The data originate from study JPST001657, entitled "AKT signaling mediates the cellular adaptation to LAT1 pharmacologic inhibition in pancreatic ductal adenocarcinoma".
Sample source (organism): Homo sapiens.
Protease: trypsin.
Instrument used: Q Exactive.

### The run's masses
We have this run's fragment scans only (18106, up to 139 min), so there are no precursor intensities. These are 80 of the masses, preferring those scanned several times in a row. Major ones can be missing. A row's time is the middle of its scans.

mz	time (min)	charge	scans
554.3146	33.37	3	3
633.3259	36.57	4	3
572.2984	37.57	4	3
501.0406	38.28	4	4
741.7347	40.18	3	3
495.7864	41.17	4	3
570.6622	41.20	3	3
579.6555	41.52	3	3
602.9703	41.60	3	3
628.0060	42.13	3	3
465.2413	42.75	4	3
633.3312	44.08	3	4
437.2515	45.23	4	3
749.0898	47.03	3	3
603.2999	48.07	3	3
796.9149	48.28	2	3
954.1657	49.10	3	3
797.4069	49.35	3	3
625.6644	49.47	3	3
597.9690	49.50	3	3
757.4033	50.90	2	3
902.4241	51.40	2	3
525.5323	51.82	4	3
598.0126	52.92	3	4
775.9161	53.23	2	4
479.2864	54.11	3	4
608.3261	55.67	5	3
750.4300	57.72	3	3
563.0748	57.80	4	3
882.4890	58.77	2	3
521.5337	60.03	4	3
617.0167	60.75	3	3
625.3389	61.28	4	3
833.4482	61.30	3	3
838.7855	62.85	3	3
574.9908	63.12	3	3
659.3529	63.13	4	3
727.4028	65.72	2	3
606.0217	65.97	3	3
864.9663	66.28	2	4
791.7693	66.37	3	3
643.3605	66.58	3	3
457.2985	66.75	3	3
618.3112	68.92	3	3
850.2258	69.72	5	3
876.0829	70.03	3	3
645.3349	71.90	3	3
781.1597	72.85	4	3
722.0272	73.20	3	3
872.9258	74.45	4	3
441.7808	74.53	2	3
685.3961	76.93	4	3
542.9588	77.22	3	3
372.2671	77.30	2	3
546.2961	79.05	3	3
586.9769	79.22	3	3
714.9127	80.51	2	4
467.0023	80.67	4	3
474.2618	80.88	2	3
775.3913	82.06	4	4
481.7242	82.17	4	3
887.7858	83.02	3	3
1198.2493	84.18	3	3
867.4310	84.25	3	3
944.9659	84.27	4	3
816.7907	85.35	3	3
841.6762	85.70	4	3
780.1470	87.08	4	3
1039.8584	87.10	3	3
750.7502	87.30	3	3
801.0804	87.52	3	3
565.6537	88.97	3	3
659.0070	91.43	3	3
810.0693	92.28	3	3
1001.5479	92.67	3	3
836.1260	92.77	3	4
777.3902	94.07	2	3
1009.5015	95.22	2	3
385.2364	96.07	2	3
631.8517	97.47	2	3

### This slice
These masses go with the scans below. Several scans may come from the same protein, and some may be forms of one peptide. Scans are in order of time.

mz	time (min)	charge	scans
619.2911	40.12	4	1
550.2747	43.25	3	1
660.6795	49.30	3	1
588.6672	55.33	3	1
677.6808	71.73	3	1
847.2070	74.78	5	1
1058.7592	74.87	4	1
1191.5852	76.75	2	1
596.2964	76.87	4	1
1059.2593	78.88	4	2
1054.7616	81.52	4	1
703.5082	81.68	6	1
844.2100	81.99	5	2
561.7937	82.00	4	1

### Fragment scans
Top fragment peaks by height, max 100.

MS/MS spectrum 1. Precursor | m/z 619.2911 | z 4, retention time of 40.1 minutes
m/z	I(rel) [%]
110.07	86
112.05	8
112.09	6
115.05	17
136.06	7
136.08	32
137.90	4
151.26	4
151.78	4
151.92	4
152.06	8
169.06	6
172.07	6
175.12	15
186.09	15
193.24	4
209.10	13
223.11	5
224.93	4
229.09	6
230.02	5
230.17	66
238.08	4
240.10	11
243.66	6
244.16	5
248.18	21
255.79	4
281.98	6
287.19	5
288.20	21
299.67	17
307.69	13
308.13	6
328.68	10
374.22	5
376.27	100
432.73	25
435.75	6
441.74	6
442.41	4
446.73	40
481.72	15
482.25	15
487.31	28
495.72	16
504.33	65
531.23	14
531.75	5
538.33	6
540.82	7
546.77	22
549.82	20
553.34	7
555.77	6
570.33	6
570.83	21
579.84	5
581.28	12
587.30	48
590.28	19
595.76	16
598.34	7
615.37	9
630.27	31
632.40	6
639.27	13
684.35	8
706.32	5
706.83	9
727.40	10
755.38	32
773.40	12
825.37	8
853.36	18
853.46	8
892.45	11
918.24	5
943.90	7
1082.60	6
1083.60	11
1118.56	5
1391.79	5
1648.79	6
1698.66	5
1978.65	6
Top candidate: (tmt)-GSSGS(ph)PAHAESYSSGGGGQQK(tmt)
Estimated confidence: fair, 80%
Other possibilities: (tmt)-GSS(ph)GSPAHAESYSSGGGGQQK(tmt), speculative, 15%
The site of the modification is ambiguous.
Peaks accounted for under the best match:
376.27,y1
504.33,y2
632.40,y3
287.19,b1
374.22,b2
853.36,b7
495.72,b8^2+
531.23,b9^2+
595.76,b10^2+
639.27,b11^2+
487.31,y2-17
244.16,y2-17^2+
615.37,y3-17
587.30,b5-98
684.35,b6-98
755.38,b7-98
892.45,b8-98
446.73,b8-98^2+
482.25,b9-98^2+
546.77,b10-98^2+
590.28,b11-98^2+
630.27,b11-18^2+
825.37,a7
115.05,int GG
172.07,int GGG
186.09,int GQ
209.10,int AH
229.09,int GGGG
110.07,imm. H
136.08,imm. Y
230.17,tag ion

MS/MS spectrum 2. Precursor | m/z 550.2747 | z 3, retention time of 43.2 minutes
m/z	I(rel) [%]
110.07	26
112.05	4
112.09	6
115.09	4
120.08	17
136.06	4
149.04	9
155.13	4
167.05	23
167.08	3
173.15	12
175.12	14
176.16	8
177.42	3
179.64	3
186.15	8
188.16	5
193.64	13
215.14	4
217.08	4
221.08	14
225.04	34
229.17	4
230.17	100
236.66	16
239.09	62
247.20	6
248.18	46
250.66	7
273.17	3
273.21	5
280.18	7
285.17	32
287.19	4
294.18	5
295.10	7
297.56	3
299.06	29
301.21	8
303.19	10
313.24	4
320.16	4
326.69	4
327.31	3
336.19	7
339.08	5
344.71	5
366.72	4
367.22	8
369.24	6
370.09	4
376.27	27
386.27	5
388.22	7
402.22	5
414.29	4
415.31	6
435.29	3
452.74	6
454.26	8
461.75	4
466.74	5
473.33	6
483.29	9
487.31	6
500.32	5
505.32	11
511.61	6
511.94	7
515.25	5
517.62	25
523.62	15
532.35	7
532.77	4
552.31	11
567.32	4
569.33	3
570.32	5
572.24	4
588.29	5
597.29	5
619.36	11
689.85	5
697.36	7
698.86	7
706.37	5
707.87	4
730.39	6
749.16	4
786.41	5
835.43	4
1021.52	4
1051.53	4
Top candidate: (tmt)-RNS(ph)FSENEK(tmt)
Estimated confidence: tentative, 60%
Other possibilities: (tmt)-RNSFS(ph)ENEK(tmt), tentative, 40%
The site of the modification is ambiguous.
Peaks accounted for under the best match:
376.27,y1
505.32,y2
619.36,y3
835.43,y5
386.27,b1
193.64,b1^2+
500.32,b2
250.66,b2^2+
487.31,y2-18
730.39,y4-18
1051.53,y7-98
483.29,b2-17
569.33,b3-98
285.17,b3-98^2+
402.22,b5-98^2+
466.74,b6-98^2+
588.29,b8-98^2+
517.62,parent-98^3+
112.09,imm. R-17
120.08,imm. F
230.17,tag ion

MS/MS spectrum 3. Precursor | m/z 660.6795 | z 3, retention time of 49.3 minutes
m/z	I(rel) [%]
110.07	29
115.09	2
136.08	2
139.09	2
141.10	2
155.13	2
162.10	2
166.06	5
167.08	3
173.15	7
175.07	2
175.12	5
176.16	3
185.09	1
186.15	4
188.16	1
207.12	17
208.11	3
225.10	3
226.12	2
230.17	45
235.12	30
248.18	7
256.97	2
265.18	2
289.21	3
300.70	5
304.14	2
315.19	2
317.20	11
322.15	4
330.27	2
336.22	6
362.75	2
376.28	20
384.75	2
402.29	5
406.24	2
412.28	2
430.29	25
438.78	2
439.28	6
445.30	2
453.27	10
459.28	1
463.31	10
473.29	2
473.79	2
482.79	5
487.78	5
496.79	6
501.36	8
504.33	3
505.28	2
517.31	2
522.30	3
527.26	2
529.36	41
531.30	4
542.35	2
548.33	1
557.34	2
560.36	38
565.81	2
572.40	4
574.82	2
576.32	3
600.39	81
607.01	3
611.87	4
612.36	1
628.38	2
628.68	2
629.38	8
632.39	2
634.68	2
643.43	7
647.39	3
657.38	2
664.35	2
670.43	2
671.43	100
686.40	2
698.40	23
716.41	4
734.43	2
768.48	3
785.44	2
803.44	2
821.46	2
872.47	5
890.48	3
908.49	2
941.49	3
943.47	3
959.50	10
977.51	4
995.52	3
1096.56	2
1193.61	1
Top candidate: no reliable match

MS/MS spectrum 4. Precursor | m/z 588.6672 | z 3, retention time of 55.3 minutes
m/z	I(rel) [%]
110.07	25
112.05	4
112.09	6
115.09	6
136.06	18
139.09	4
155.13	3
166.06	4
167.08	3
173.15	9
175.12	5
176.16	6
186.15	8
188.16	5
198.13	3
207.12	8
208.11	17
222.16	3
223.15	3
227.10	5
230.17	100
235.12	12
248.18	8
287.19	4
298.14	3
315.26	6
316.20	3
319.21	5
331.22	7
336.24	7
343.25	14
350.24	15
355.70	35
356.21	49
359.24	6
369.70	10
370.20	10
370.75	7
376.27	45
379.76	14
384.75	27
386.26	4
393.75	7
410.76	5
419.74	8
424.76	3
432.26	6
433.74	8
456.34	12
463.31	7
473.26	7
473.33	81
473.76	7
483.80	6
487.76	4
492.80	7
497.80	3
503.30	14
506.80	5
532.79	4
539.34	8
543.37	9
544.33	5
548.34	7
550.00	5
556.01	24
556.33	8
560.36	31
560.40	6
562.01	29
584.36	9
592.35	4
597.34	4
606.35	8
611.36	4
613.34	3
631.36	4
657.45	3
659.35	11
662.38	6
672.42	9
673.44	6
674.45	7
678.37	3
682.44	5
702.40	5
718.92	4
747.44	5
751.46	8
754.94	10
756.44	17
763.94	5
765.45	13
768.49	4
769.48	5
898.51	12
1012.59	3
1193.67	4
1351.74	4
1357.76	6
Top candidate: (tmt)-LLSRS(ph)PEAQPK(tmt)
Estimated confidence: firm, 99%
Peaks accounted for:
376.27,y1
473.33,y2
672.42,y4
898.51,y6
343.25,b1
456.34,b2
543.37,b3
350.24,b4^2+
433.74,b5^2+
584.36,y3-17
662.38,y10-98^2+
682.44,b4-17
768.49,b5-98
384.75,b5-98^2+
473.26,b6-18^2+
497.80,b7-98^2+
1193.67,b9-98
597.34,b9-98^2+
315.26,a1
556.01,parent-98^3+
298.14,int PEA
112.09,imm. R-17
230.17,tag ion
473.76,b6-18^2+ isotope

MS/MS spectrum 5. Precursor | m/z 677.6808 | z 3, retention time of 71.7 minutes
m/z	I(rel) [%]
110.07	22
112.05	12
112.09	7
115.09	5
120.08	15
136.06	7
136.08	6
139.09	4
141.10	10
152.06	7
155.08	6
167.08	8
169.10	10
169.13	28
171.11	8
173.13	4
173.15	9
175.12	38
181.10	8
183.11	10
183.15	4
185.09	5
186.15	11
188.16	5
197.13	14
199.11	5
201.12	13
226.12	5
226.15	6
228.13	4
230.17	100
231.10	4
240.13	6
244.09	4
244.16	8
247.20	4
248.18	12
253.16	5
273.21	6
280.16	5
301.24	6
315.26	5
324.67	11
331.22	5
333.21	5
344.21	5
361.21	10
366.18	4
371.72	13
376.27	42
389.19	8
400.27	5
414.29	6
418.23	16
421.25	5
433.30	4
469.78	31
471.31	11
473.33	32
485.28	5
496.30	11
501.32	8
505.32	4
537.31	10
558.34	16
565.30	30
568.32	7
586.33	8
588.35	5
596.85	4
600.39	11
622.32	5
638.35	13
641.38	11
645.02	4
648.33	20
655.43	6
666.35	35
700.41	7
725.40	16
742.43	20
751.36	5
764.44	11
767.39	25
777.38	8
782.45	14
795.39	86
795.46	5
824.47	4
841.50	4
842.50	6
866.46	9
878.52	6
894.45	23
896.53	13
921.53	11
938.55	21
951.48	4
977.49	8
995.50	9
Top candidate: (tmt)-MGFTEVTPVTGAS(ph)LRR
Estimated confidence: good, 90%
Other possibilities: (tmt)-MGFTEVTPVT(ph)GASLRR, speculative, 10%
The site of the modification is ambiguous.
Peaks accounted for under the best match:
175.12,y1
331.22,y2
361.21,b1
418.23,b2
565.30,b3
666.35,b4
795.39,b5
894.45,b6
995.50,b7
641.38,y6-98
742.43,y7-98
371.72,y7-98^2+
841.50,y8-98
421.25,y8-98^2+
938.55,y9-98
469.78,y9-98^2+
648.33,b4-18
777.38,b5-18
977.49,b7-18
333.21,a1
537.31,a3
638.35,a4
767.39,a5
866.46,a6
645.02,parent-98^3+
112.09,imm. R-17
120.08,imm. F
230.17,tag ion

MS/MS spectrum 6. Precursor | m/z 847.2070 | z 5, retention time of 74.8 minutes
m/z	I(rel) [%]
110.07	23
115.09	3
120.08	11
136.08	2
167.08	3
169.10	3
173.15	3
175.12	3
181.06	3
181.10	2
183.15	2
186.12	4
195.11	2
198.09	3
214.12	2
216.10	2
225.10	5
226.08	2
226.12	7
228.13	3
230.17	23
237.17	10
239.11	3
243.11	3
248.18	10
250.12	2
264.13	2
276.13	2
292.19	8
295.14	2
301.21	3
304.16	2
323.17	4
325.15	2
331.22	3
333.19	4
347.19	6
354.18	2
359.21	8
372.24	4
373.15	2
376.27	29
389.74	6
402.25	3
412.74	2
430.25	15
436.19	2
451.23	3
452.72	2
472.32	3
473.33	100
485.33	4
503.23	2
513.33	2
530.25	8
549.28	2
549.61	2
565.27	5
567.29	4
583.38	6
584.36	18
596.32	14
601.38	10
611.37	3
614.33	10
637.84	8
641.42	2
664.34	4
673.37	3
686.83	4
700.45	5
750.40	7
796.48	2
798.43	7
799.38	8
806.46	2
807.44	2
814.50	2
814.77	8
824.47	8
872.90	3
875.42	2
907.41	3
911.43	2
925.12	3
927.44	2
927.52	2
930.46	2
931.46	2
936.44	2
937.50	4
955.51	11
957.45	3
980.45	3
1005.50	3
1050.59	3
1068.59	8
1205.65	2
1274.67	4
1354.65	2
Top candidate: (tmt)-EAPSPLMIHS(ph)PQM(ox)SQFQSLTHQS(ph)PPQQNVQPK(tmt)
Estimated confidence: fair, 75%
Other possibilities: (tmt)-EAPSPLMIHS(ph)PQM(ox)SQFQS(ph)LTHQSPPQQNVQPK(tmt), speculative, 10%; (tmt)-EAPSPLMIHS(ph)PQM(ox)SQFQSLT(ph)HQSPPQQNVQPK(tmt), speculative, 10%
The site of the modification is ambiguous.
Peaks accounted for under the best match:
376.27,y1
473.33,y2
237.17,y2^2+
601.38,y3
700.45,y4
814.50,y5
359.21,b1
430.25,b2
614.33,b4
824.47,b6
955.51,b7
1068.59,b8
1205.65,b9
686.83,b10^2+
799.38,b12^2+
872.90,b13^2+
980.45,b15^2+
583.38,y3-18
584.36,y3-17
596.32,b4-18
806.46,b6-18
937.50,b7-18
1050.59,b8-18
1274.67,b10-98
1354.65,b10-18
637.84,b10-98^2+
750.40,b12-98^2+
907.41,b14-18^2+
931.46,b15-98^2+
331.22,a1
402.25,a2
796.48,a6
169.10,int AP
186.12,int NV-28
195.11,int PP
198.09,int SQ-18
214.12,int NV
216.10,int SQ
226.12,int PQ
228.13,int VQ
239.11,int TH
243.11,int QN
276.13,int QF
323.17,int PPQ
354.18,int PQQ
373.15,int PQM(ox)
451.23,int PPQQ
565.27,int PPQQN
567.29,int PQQNV
664.34,int PPQQNV
110.07,imm. H
120.08,imm. F
230.17,tag ion

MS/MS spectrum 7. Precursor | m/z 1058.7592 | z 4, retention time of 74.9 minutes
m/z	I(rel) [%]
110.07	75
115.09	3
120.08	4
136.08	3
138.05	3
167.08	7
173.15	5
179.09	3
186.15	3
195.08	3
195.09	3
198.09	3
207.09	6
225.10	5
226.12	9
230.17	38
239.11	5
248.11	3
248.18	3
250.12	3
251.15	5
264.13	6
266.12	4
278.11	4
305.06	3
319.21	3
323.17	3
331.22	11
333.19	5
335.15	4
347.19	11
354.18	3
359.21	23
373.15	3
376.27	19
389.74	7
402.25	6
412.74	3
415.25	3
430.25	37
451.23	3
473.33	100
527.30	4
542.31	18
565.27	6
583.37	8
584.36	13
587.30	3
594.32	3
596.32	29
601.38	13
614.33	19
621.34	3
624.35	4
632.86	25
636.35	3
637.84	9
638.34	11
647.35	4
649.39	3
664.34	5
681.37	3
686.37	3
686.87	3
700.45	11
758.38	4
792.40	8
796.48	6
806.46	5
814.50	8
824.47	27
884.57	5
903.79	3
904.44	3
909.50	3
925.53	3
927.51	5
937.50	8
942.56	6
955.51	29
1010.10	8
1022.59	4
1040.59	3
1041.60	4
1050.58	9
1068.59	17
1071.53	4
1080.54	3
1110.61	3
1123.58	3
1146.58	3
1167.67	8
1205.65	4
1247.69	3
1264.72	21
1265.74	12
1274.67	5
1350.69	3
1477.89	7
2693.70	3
Top candidate: (tmt)-EAPSPLMIHS(ph)PQM(ox)SQFQSLTHQS(ph)PPQQNVQPK(tmt)
Estimated confidence: tentative, 45%
Other possibilities: (tmt)-EAPSPLMIHS(ph)PQM(ox)S(ph)QFQSLTHQSPPQQNVQPK(tmt), speculative, 20%; (tmt)-EAPSPLMIHS(ph)PQM(ox)SQFQS(ph)LTHQSPPQQNVQPK(tmt), speculative, 15%; (tmt)-EAPSPLMIHS(ph)PQM(ox)SQFQSLT(ph)HQSPPQQNVQPK(tmt), speculative, 15%
The site of the modification is ambiguous.
Peaks accounted for under the best match:
376.27,y1
473.33,y2
601.38,y3
700.45,y4
814.50,y5
942.56,y6
1167.67,y8
1264.72,y9
632.86,y9^2+
758.38,y17^3+
359.21,b1
430.25,b2
527.30,b3
614.33,b4
824.47,b6
955.51,b7
1068.59,b8
1205.65,b9
583.37,y3-18
584.36,y3-17
925.53,y6-17
1247.69,y9-17
624.35,y9-17^2+
596.32,b4-18
806.46,b6-18
937.50,b7-18
1050.58,b8-18
594.32,b9-18^2+
1274.67,b10-98
637.84,b10-98^2+
686.37,b11-98^2+
331.22,a1
402.25,a2
796.48,a6
927.51,a7
1040.59,a8
226.12,int PQ
239.11,int TH
251.15,int IH
266.12,int HQ
305.06,int HS(ph)
323.17,int PPQ
354.18,int PQQ
373.15,int PQM(ox)
451.23,int PPQQ
565.27,int PPQQN
664.34,int PPQQNV
110.07,imm. H
120.08,imm. F
230.17,tag ion
638.34,b10-98^2+ isotope
686.87,b11-98^2+ isotope
1041.60,a8 isotope

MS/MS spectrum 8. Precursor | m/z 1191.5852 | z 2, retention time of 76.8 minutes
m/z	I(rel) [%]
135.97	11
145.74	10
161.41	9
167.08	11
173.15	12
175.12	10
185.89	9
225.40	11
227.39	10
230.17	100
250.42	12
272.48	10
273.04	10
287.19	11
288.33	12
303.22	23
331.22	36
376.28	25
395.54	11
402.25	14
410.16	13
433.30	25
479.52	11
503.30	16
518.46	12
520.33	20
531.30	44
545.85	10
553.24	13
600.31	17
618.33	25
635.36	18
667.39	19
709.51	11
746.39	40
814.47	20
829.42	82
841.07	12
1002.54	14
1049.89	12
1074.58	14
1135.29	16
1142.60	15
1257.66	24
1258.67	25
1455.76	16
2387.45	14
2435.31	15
Top candidate: (tmt)-TAESQT(ph)PTPSATSFFSGK(tmt)
Estimated confidence: firm, 98%
Peaks accounted for:
376.28,y1
433.30,y2
520.33,y3
667.39,y4
814.47,y5
1002.54,y7
1257.66,y10
1455.76,y12
331.22,b1
402.25,b2
531.30,b3
618.33,b4
746.39,b5
600.31,b4-18
829.42,b6-98
303.22,a1
503.30,a3
1142.60,parent-98^2+
230.17,tag ion
1258.67,y10 isotope

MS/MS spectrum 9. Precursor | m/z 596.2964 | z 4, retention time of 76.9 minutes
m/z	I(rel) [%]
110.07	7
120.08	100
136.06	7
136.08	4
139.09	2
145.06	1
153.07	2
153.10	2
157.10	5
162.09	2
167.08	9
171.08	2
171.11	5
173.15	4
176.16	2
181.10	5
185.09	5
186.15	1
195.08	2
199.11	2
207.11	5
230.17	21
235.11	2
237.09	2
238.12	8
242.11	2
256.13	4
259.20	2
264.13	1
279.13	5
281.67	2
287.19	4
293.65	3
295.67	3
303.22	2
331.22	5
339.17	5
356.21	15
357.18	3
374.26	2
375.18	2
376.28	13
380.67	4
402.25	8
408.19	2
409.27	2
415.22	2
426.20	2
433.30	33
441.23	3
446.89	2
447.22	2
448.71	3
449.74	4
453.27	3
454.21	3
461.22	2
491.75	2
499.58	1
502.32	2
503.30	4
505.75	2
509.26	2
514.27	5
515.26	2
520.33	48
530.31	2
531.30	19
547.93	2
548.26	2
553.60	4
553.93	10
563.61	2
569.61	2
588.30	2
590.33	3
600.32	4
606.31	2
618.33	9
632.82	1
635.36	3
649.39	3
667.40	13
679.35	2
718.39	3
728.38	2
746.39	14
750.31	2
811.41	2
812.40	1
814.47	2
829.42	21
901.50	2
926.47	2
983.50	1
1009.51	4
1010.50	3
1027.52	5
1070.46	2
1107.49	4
Same neutral mass as scan 8, at another charge and at about the same time. Shared peaks include that scan's b3, b4, b5, y1, y2, y3, y4 and y5.
Top candidate: (tmt)-TAESQT(ph)PTPSATSFFSGK(tmt)
Estimated confidence: good, 90%
Other possibilities: (tmt)-TAESQTPT(ph)PSATSFFSGK(tmt), speculative, 10%
The site of the modification is ambiguous.
Peaks accounted for under the best match:
376.28,y1
433.30,y2
520.33,y3
667.40,y4
814.47,y5
901.50,y6
331.22,b1
402.25,b2
531.30,b3
618.33,b4
746.39,b5
502.32,y3-18
649.39,y4-18
600.32,b4-18
829.42,b6-98
926.47,b7-98
1027.52,b8-98
1107.49,b8-18
303.22,a1
374.26,a2
503.30,a3
718.39,a5
145.06,int SG
157.10,int PS-28
167.08,int PS-18
171.11,int PT-28
181.10,int PT-18
185.09,int PS
199.11,int PT
207.11,int SF-28
235.11,int SF
238.12,int PSA-18
256.13,int PSA
357.18,int TPSA
120.08,imm. F
230.17,tag ion

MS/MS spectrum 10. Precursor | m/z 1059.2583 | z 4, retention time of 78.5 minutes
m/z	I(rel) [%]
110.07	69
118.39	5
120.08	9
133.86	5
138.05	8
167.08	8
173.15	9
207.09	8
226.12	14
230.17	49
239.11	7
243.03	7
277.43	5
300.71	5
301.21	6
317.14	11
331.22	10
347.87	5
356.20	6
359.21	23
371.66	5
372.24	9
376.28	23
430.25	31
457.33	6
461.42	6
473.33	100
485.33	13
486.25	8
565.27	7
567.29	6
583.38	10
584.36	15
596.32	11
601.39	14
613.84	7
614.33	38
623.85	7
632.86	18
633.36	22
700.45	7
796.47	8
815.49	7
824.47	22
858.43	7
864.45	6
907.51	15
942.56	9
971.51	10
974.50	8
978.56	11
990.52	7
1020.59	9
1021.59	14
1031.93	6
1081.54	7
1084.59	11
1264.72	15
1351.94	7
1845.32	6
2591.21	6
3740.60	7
Top candidate: (tmt)-EAPSPLM(ox)IHS(ph)PQMSQFQSLTHQS(ph)PPQQNVQPK(tmt) with an M+2 precursor
Estimated confidence: tentative, 40%
Other possibilities: (tmt)-EAPSPLM(ox)IHS(ph)PQMS(ph)QFQSLTHQSPPQQNVQPK(tmt) with an M+2 precursor, speculative, 15%; (tmt)-EAPSPLM(ox)IHS(ph)PQMSQFQS(ph)LTHQSPPQQNVQPK(tmt) with an M+2 precursor, speculative, 10%; (tmt)-EAPSPLM(ox)IHS(ph)PQMSQFQSLT(ph)HQSPPQQNVQPK(tmt) with an M+2 precursor, speculative, 10%
The site of the modification is ambiguous.
Peaks accounted for under the best match:
376.28,y1
473.33,y2
601.39,y3
700.45,y4
942.56,y6
1264.72,y9
632.86,y9^2+
359.21,b1
430.25,b2
614.33,b4
824.47,b6
971.51,b7
1084.59,b8
583.38,y3-18
584.36,y3-17
596.32,b4-18
907.51,b7-64
1020.59,b8-64
331.22,a1
796.47,a6
226.12,int PQ
239.11,int TH
565.27,int PPQQN
567.29,int PQQNV
110.07,imm. H
120.08,imm. F
230.17,tag ion
633.36,y9^2+ isotope
1021.59,b8-64 isotope

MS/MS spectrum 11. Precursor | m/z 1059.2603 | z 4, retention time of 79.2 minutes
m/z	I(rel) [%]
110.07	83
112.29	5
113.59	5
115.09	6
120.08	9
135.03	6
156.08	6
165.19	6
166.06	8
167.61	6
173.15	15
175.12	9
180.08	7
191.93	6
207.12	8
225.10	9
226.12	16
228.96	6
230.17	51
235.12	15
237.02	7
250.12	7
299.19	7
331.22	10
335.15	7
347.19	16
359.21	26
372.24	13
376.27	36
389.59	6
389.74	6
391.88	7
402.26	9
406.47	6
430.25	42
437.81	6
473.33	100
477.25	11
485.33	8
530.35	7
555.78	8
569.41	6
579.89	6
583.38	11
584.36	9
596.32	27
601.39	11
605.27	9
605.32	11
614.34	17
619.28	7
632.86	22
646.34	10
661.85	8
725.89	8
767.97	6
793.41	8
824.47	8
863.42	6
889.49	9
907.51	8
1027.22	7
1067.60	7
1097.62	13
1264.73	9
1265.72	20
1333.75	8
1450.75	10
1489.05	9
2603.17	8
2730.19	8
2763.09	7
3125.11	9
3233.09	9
Top candidate: (tmt)-EAPSPLM(ox)IHS(ph)PQMSQFQSLTHQS(ph)PPQQNVQPK(tmt) with an M+2 precursor
Estimated confidence: tentative, 45%
Other possibilities: (tmt)-EAPS(ph)PLM(ox)IHSPQMSQFQSLTHQS(ph)PPQQNVQPK(tmt) with an M+2 precursor, speculative, 10%; (tmt)-EAPS(ph)PLM(ox)IHS(ph)PQMSQFQSLTHQSPPQQNVQPK(tmt) with an M+2 precursor, speculative, 5%; (tmt)-EAPSPLM(ox)IHS(ph)PQMS(ph)QFQSLTHQSPPQQNVQPK(tmt) with an M+2 precursor, speculative, 5%
The site of the modification is ambiguous.
Peaks accounted for under the best match:
376.27,y1
473.33,y2
601.39,y3
1264.73,y9
632.86,y9^2+
359.21,b1
430.25,b2
614.34,b4
824.47,b6
583.38,y3-18
584.36,y3-17
1333.75,y10-98
596.32,b4-18
907.51,b7-64
331.22,a1
402.26,a2
226.12,int PQ
110.07,imm. H
120.08,imm. F
230.17,tag ion

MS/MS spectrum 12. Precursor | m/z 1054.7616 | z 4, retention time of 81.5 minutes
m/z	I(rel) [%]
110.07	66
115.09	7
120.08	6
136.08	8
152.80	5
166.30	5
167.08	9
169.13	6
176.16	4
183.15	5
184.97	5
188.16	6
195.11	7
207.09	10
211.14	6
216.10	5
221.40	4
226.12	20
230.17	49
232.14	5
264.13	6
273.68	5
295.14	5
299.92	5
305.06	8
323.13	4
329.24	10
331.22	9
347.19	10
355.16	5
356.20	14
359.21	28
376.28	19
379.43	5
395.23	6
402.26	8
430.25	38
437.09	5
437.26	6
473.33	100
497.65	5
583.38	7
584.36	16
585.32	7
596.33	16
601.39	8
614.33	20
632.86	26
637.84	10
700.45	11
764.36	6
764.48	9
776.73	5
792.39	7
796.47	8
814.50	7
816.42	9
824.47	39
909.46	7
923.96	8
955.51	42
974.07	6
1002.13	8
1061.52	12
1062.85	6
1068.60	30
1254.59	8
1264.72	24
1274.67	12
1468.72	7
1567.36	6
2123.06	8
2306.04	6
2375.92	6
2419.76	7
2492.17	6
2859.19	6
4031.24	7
Top candidate: (tmt)-EAPSPLMIHS(ph)PQMSQFQSLTHQS(ph)PPQQNVQPK(tmt)
Estimated confidence: tentative, 45%
Other possibilities: (tmt)-EAPSPLMIHS(ph)PQMS(ph)QFQSLTHQSPPQQNVQPK(tmt), speculative, 20%; (tmt)-EAPSPLMIHS(ph)PQMSQFQS(ph)LTHQSPPQQNVQPK(tmt), speculative, 15%; (tmt)-EAPSPLMIHS(ph)PQMSQFQSLT(ph)HQSPPQQNVQPK(tmt), speculative, 15%
The site of the modification is ambiguous.
Peaks accounted for under the best match:
376.28,y1
473.33,y2
601.39,y3
700.45,y4
814.50,y5
1264.72,y9
632.86,y9^2+
359.21,b1
430.25,b2
614.33,b4
824.47,b6
955.51,b7
1068.60,b8
2306.04,b18
583.38,y3-18
584.36,y3-17
596.33,b4-18
1274.67,b10-98
637.84,b10-98^2+
331.22,a1
402.26,a2
796.47,a6
183.15,int PL-28
195.11,int PP
211.14,int PL
216.10,int SQ
226.12,int PQ
305.06,int HS(ph)
395.23,int PSPL
110.07,imm. H
120.08,imm. F
230.17,tag ion

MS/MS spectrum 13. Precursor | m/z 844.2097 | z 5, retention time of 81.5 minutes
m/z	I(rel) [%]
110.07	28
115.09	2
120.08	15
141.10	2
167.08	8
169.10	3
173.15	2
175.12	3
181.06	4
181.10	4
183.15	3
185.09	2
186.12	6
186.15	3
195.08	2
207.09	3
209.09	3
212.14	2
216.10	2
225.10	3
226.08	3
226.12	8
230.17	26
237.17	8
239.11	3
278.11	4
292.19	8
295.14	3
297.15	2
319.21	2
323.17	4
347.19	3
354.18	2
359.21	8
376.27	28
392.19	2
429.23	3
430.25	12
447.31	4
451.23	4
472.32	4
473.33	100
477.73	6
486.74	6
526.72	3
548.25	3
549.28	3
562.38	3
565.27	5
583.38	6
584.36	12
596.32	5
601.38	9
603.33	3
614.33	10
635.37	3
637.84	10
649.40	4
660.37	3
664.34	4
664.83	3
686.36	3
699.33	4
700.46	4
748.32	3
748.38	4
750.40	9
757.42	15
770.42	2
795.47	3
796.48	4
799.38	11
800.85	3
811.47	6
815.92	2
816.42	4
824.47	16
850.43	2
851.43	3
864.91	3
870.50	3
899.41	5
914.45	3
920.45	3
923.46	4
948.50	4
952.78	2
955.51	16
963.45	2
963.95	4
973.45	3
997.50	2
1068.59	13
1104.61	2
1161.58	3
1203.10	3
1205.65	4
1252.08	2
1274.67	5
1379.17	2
Top candidate: (tmt)-EAPSPLMIHS(ph)PQMSQFQSLTHQS(ph)PPQQNVQPK(tmt) with an M+1 precursor
Estimated confidence: tentative, 55%
Other possibilities: (tmt)-EAPSPLMIHS(ph)PQMS(ph)QFQSLTHQSPPQQNVQPK(tmt) with an M+1 precursor, speculative, 20%; (tmt)-EAPSPLMIHS(ph)PQMSQFQS(ph)LTHQSPPQQNVQPK(tmt) with an M+1 precursor, speculative, 10%; (tmt)-EAPSPLMIHS(ph)PQMSQFQSLT(ph)HQSPPQQNVQPK(tmt) with an M+1 precursor, speculative, 5%
The site of the modification is ambiguous.
Peaks accounted for under the best match:
376.27,y1
473.33,y2
237.17,y2^2+
601.38,y3
700.46,y4
359.21,b1
430.25,b2
614.33,b4
824.47,b6
955.51,b7
1068.59,b8
1205.65,b9
603.33,b9^2+
799.38,b12^2+
864.91,b13^2+
583.38,y3-18
584.36,y3-17
596.32,b4-18
1274.67,b10-98
637.84,b10-98^2+
686.36,b11-98^2+
750.40,b12-98^2+
815.92,b13-98^2+
899.41,b14-18^2+
923.46,b15-98^2+
963.45,b15-18^2+
1252.08,b20-17^2+
796.48,a6
141.10,int AP-28
167.08,int PS-18
169.10,int AP
185.09,int PS
216.10,int SQ
226.12,int PQ
239.11,int TH
323.17,int PPQ
354.18,int PQQ
451.23,int PPQQ
565.27,int PPQQN
664.34,int PPQQNV
110.07,imm. H
120.08,imm. F
230.17,tag ion
816.42,b13-98^2+ isotope
963.95,b15-18^2+ isotope

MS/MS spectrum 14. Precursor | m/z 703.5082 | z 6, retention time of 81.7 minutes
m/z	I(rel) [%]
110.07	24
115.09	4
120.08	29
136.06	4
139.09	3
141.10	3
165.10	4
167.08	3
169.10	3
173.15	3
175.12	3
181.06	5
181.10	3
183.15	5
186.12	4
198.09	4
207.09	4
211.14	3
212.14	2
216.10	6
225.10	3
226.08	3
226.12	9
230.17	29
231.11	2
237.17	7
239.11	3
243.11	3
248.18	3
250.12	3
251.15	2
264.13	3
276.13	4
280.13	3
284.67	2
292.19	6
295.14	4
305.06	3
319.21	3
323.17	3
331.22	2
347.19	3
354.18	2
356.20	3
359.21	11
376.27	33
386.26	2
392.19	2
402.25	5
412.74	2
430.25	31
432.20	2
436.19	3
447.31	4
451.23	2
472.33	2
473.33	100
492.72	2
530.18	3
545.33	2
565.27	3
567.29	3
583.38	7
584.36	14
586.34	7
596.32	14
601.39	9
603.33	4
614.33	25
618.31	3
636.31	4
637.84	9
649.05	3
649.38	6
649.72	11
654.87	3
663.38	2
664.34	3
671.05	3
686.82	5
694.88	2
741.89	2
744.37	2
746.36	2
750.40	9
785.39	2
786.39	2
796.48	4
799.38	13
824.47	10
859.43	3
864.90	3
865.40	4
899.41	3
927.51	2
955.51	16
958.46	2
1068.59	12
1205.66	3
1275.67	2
Top candidate: (tmt)-EAPSPLMIHS(ph)PQMSQFQSLTHQS(ph)PPQQNVQPK(tmt)
Estimated confidence: tentative, 60%
Other possibilities: (tmt)-EAPSPLMIHS(ph)PQMS(ph)QFQSLTHQSPPQQNVQPK(tmt), speculative, 15%; (tmt)-EAPSPLMIHS(ph)PQMSQFQS(ph)LTHQSPPQQNVQPK(tmt), speculative, 10%; (tmt)-EAPSPLMIHS(ph)PQMSQFQSLT(ph)HQSPPQQNVQPK(tmt), speculative, 5%
The site of the modification is ambiguous.
Peaks accounted for under the best match:
376.27,y1
473.33,y2
237.17,y2^2+
601.39,y3
359.21,b1
430.25,b2
614.33,b4
824.47,b6
955.51,b7
1068.59,b8
1205.66,b9
603.33,b9^2+
686.82,b10^2+
799.38,b12^2+
864.90,b13^2+
583.38,y3-18
584.36,y3-17
596.32,b4-18
637.84,b10-98^2+
750.40,b12-98^2+
859.43,b14-98^2+
899.41,b14-18^2+
331.22,a1
402.25,a2
586.34,a4
796.48,a6
927.51,a7
141.10,int AP-28
169.10,int AP
183.15,int PL-28
198.09,int SQ-18
211.14,int PL
216.10,int SQ
226.12,int PQ
239.11,int TH
243.11,int QN
251.15,int IH
276.13,int QF
305.06,int HS(ph)
323.17,int PPQ
354.18,int PQQ
451.23,int PPQQ
530.18,int HS(ph)PQ
565.27,int PPQQN
567.29,int PQQNV
664.34,int PPQQNV
110.07,imm. H
120.08,imm. F
230.17,tag ion
865.40,b13^2+ isotope

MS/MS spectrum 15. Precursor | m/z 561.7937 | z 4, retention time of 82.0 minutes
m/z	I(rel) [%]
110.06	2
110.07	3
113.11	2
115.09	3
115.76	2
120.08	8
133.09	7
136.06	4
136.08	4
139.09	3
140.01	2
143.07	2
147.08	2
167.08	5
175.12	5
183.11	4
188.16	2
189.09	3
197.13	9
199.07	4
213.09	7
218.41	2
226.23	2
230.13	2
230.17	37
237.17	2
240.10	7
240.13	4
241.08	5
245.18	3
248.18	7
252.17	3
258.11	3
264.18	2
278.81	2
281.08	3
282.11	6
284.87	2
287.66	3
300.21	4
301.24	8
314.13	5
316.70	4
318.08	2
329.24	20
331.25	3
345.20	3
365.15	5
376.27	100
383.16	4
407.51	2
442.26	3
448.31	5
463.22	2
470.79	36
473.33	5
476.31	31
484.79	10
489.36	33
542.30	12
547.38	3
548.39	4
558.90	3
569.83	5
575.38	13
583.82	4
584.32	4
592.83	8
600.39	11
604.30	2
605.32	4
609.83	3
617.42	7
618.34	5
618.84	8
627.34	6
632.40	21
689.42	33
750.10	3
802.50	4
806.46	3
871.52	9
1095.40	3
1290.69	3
Top candidate: (tmt)-VFVGGLS(ph)PDTSEEQIK(tmt)
Estimated confidence: firm, 98%
Peaks accounted for:
376.27,y1
489.36,y2
245.18,y2^2+
617.42,y3
329.24,b1
476.31,b2
575.38,b3
632.40,b4
689.42,b5
802.50,b6
600.39,y3-17
871.52,b7-98
301.24,a1
448.31,a2
547.38,a3
189.09,int TS
213.09,int PD
240.10,int EQ-18
258.11,int EQ
314.13,int PDT
120.08,imm. F
230.17,tag ion

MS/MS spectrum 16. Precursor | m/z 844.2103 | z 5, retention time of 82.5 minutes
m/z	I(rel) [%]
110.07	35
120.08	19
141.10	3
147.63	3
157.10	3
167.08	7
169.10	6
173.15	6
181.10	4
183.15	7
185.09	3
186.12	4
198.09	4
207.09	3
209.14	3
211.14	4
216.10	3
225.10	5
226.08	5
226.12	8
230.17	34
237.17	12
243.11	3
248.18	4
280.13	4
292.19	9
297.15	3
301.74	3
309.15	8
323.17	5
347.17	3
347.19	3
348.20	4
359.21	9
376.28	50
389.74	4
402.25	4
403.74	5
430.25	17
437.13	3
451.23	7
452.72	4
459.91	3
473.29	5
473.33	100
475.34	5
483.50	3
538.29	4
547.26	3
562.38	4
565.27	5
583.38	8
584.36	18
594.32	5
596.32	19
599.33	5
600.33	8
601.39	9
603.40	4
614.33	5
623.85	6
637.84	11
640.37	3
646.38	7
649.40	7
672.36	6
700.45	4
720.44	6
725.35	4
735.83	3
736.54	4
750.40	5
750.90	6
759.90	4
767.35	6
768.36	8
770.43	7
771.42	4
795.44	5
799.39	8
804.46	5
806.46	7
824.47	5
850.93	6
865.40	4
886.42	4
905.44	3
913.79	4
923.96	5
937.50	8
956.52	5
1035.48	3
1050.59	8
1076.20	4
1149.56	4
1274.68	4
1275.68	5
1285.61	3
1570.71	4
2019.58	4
Top candidate: (tmt)-EAPS(ph)PLMIHSPQMSQFQSLTHQS(ph)PPQQNVQPK(tmt) with an M+1 precursor
Estimated confidence: tentative, 60%
Other possibilities: (tmt)-EAPS(ph)PLMIHSPQMSQFQS(ph)LTHQSPPQQNVQPK(tmt) with an M+1 precursor, speculative, 10%; (tmt)-EAPS(ph)PLMIHSPQMS(ph)QFQSLTHQSPPQQNVQPK(tmt) with an M+1 precursor, speculative, 10%; (tmt)-EAPS(ph)PLMIHSPQMSQFQSLT(ph)HQSPPQQNVQPK(tmt) with an M+1 precursor, speculative, 5%
The site of the modification is ambiguous.
Peaks accounted for under the best match:
376.28,y1
473.33,y2
237.17,y2^2+
601.39,y3
700.45,y4
359.21,b1
430.25,b2
1035.48,b7
799.39,b12^2+
886.42,b21^3+
583.38,y3-18
584.36,y3-17
596.32,b4-98
806.46,b6-98
937.50,b7-98
1050.59,b8-98
594.32,b9-98^2+
1274.68,b10-98
637.84,b10-98^2+
750.40,b12-98^2+
402.25,a2
141.10,int AP-28
157.10,int SP-28
167.08,int SP-18
169.10,int AP
183.15,int PL-28
185.09,int SP
198.09,int SQ-18
207.09,int HS-18
211.14,int PL
216.10,int SQ
225.10,int HS
226.12,int PQ
243.11,int QN
323.17,int PPQ
451.23,int PPQQ
565.27,int PPQQN
110.07,imm. H
120.08,imm. F
230.17,tag ion
750.90,b12-98^2+ isotope
1275.68,b10-98 isotope

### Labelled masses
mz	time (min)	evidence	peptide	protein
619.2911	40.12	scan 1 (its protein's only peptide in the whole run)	(tmt)-GSSGS(ph)PAHAESYSSGGGGQQK(tmt) (site uncertain)	FOSL2 (rests on one peptide)
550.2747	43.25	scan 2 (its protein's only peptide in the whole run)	(tmt)-RNS(ph)FSENEK(tmt) (site uncertain)	CWC22 (rests on one peptide)
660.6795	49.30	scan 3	unassigned	-
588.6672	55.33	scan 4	(tmt)-LLSRS(ph)PEAQPK(tmt)	ADAR
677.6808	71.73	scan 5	(tmt)-MGFTEVTPVTGAS(ph)LRR (site uncertain)	ADAR
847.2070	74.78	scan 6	(tmt)-EAPSPLMIHS(ph)PQM(ox)SQFQSLTHQS(ph)PPQQNVQPK(tmt) (site uncertain)	BRD4
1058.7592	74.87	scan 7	(tmt)-EAPSPLMIHS(ph)PQM(ox)SQFQSLTHQS(ph)PPQQNVQPK(tmt) (site uncertain)	BRD4
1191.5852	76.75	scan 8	(tmt)-TAESQT(ph)PTPSATSFFSGK(tmt)	ADAR
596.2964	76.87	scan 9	(tmt)-TAESQT(ph)PTPSATSFFSGK(tmt) (site uncertain)	ADAR
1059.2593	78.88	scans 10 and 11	(tmt)-EAPSPLM(ox)IHS(ph)PQMSQFQSLTHQS(ph)PPQQNVQPK(tmt) with an M+2 precursor (only a guess)	BRD4, if the peptide is right
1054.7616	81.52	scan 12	(tmt)-EAPSPLMIHS(ph)PQMSQFQSLTHQS(ph)PPQQNVQPK(tmt) (site uncertain)	BRD4
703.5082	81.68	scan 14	(tmt)-EAPSPLMIHS(ph)PQMSQFQSLTHQS(ph)PPQQNVQPK(tmt) (site uncertain)	BRD4
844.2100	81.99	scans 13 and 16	(tmt)-EAPS(ph)PLMIHSPQMSQFQSLTHQS(ph)PPQQNVQPK(tmt) with an M+1 precursor (site uncertain)	BRD4
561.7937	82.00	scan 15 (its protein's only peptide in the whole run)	(tmt)-VFVGGLS(ph)PDTSEEQIK(tmt)	HNRNPDL (rests on one peptide)

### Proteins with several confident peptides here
- Scans 4, 5, 8 and 9: 3 peptides of Double-stranded RNA-specific adenosine deaminase (ADAR, P55265). These scans cover residues 596-613, 802-817 and 821-831 of its 1226 residues.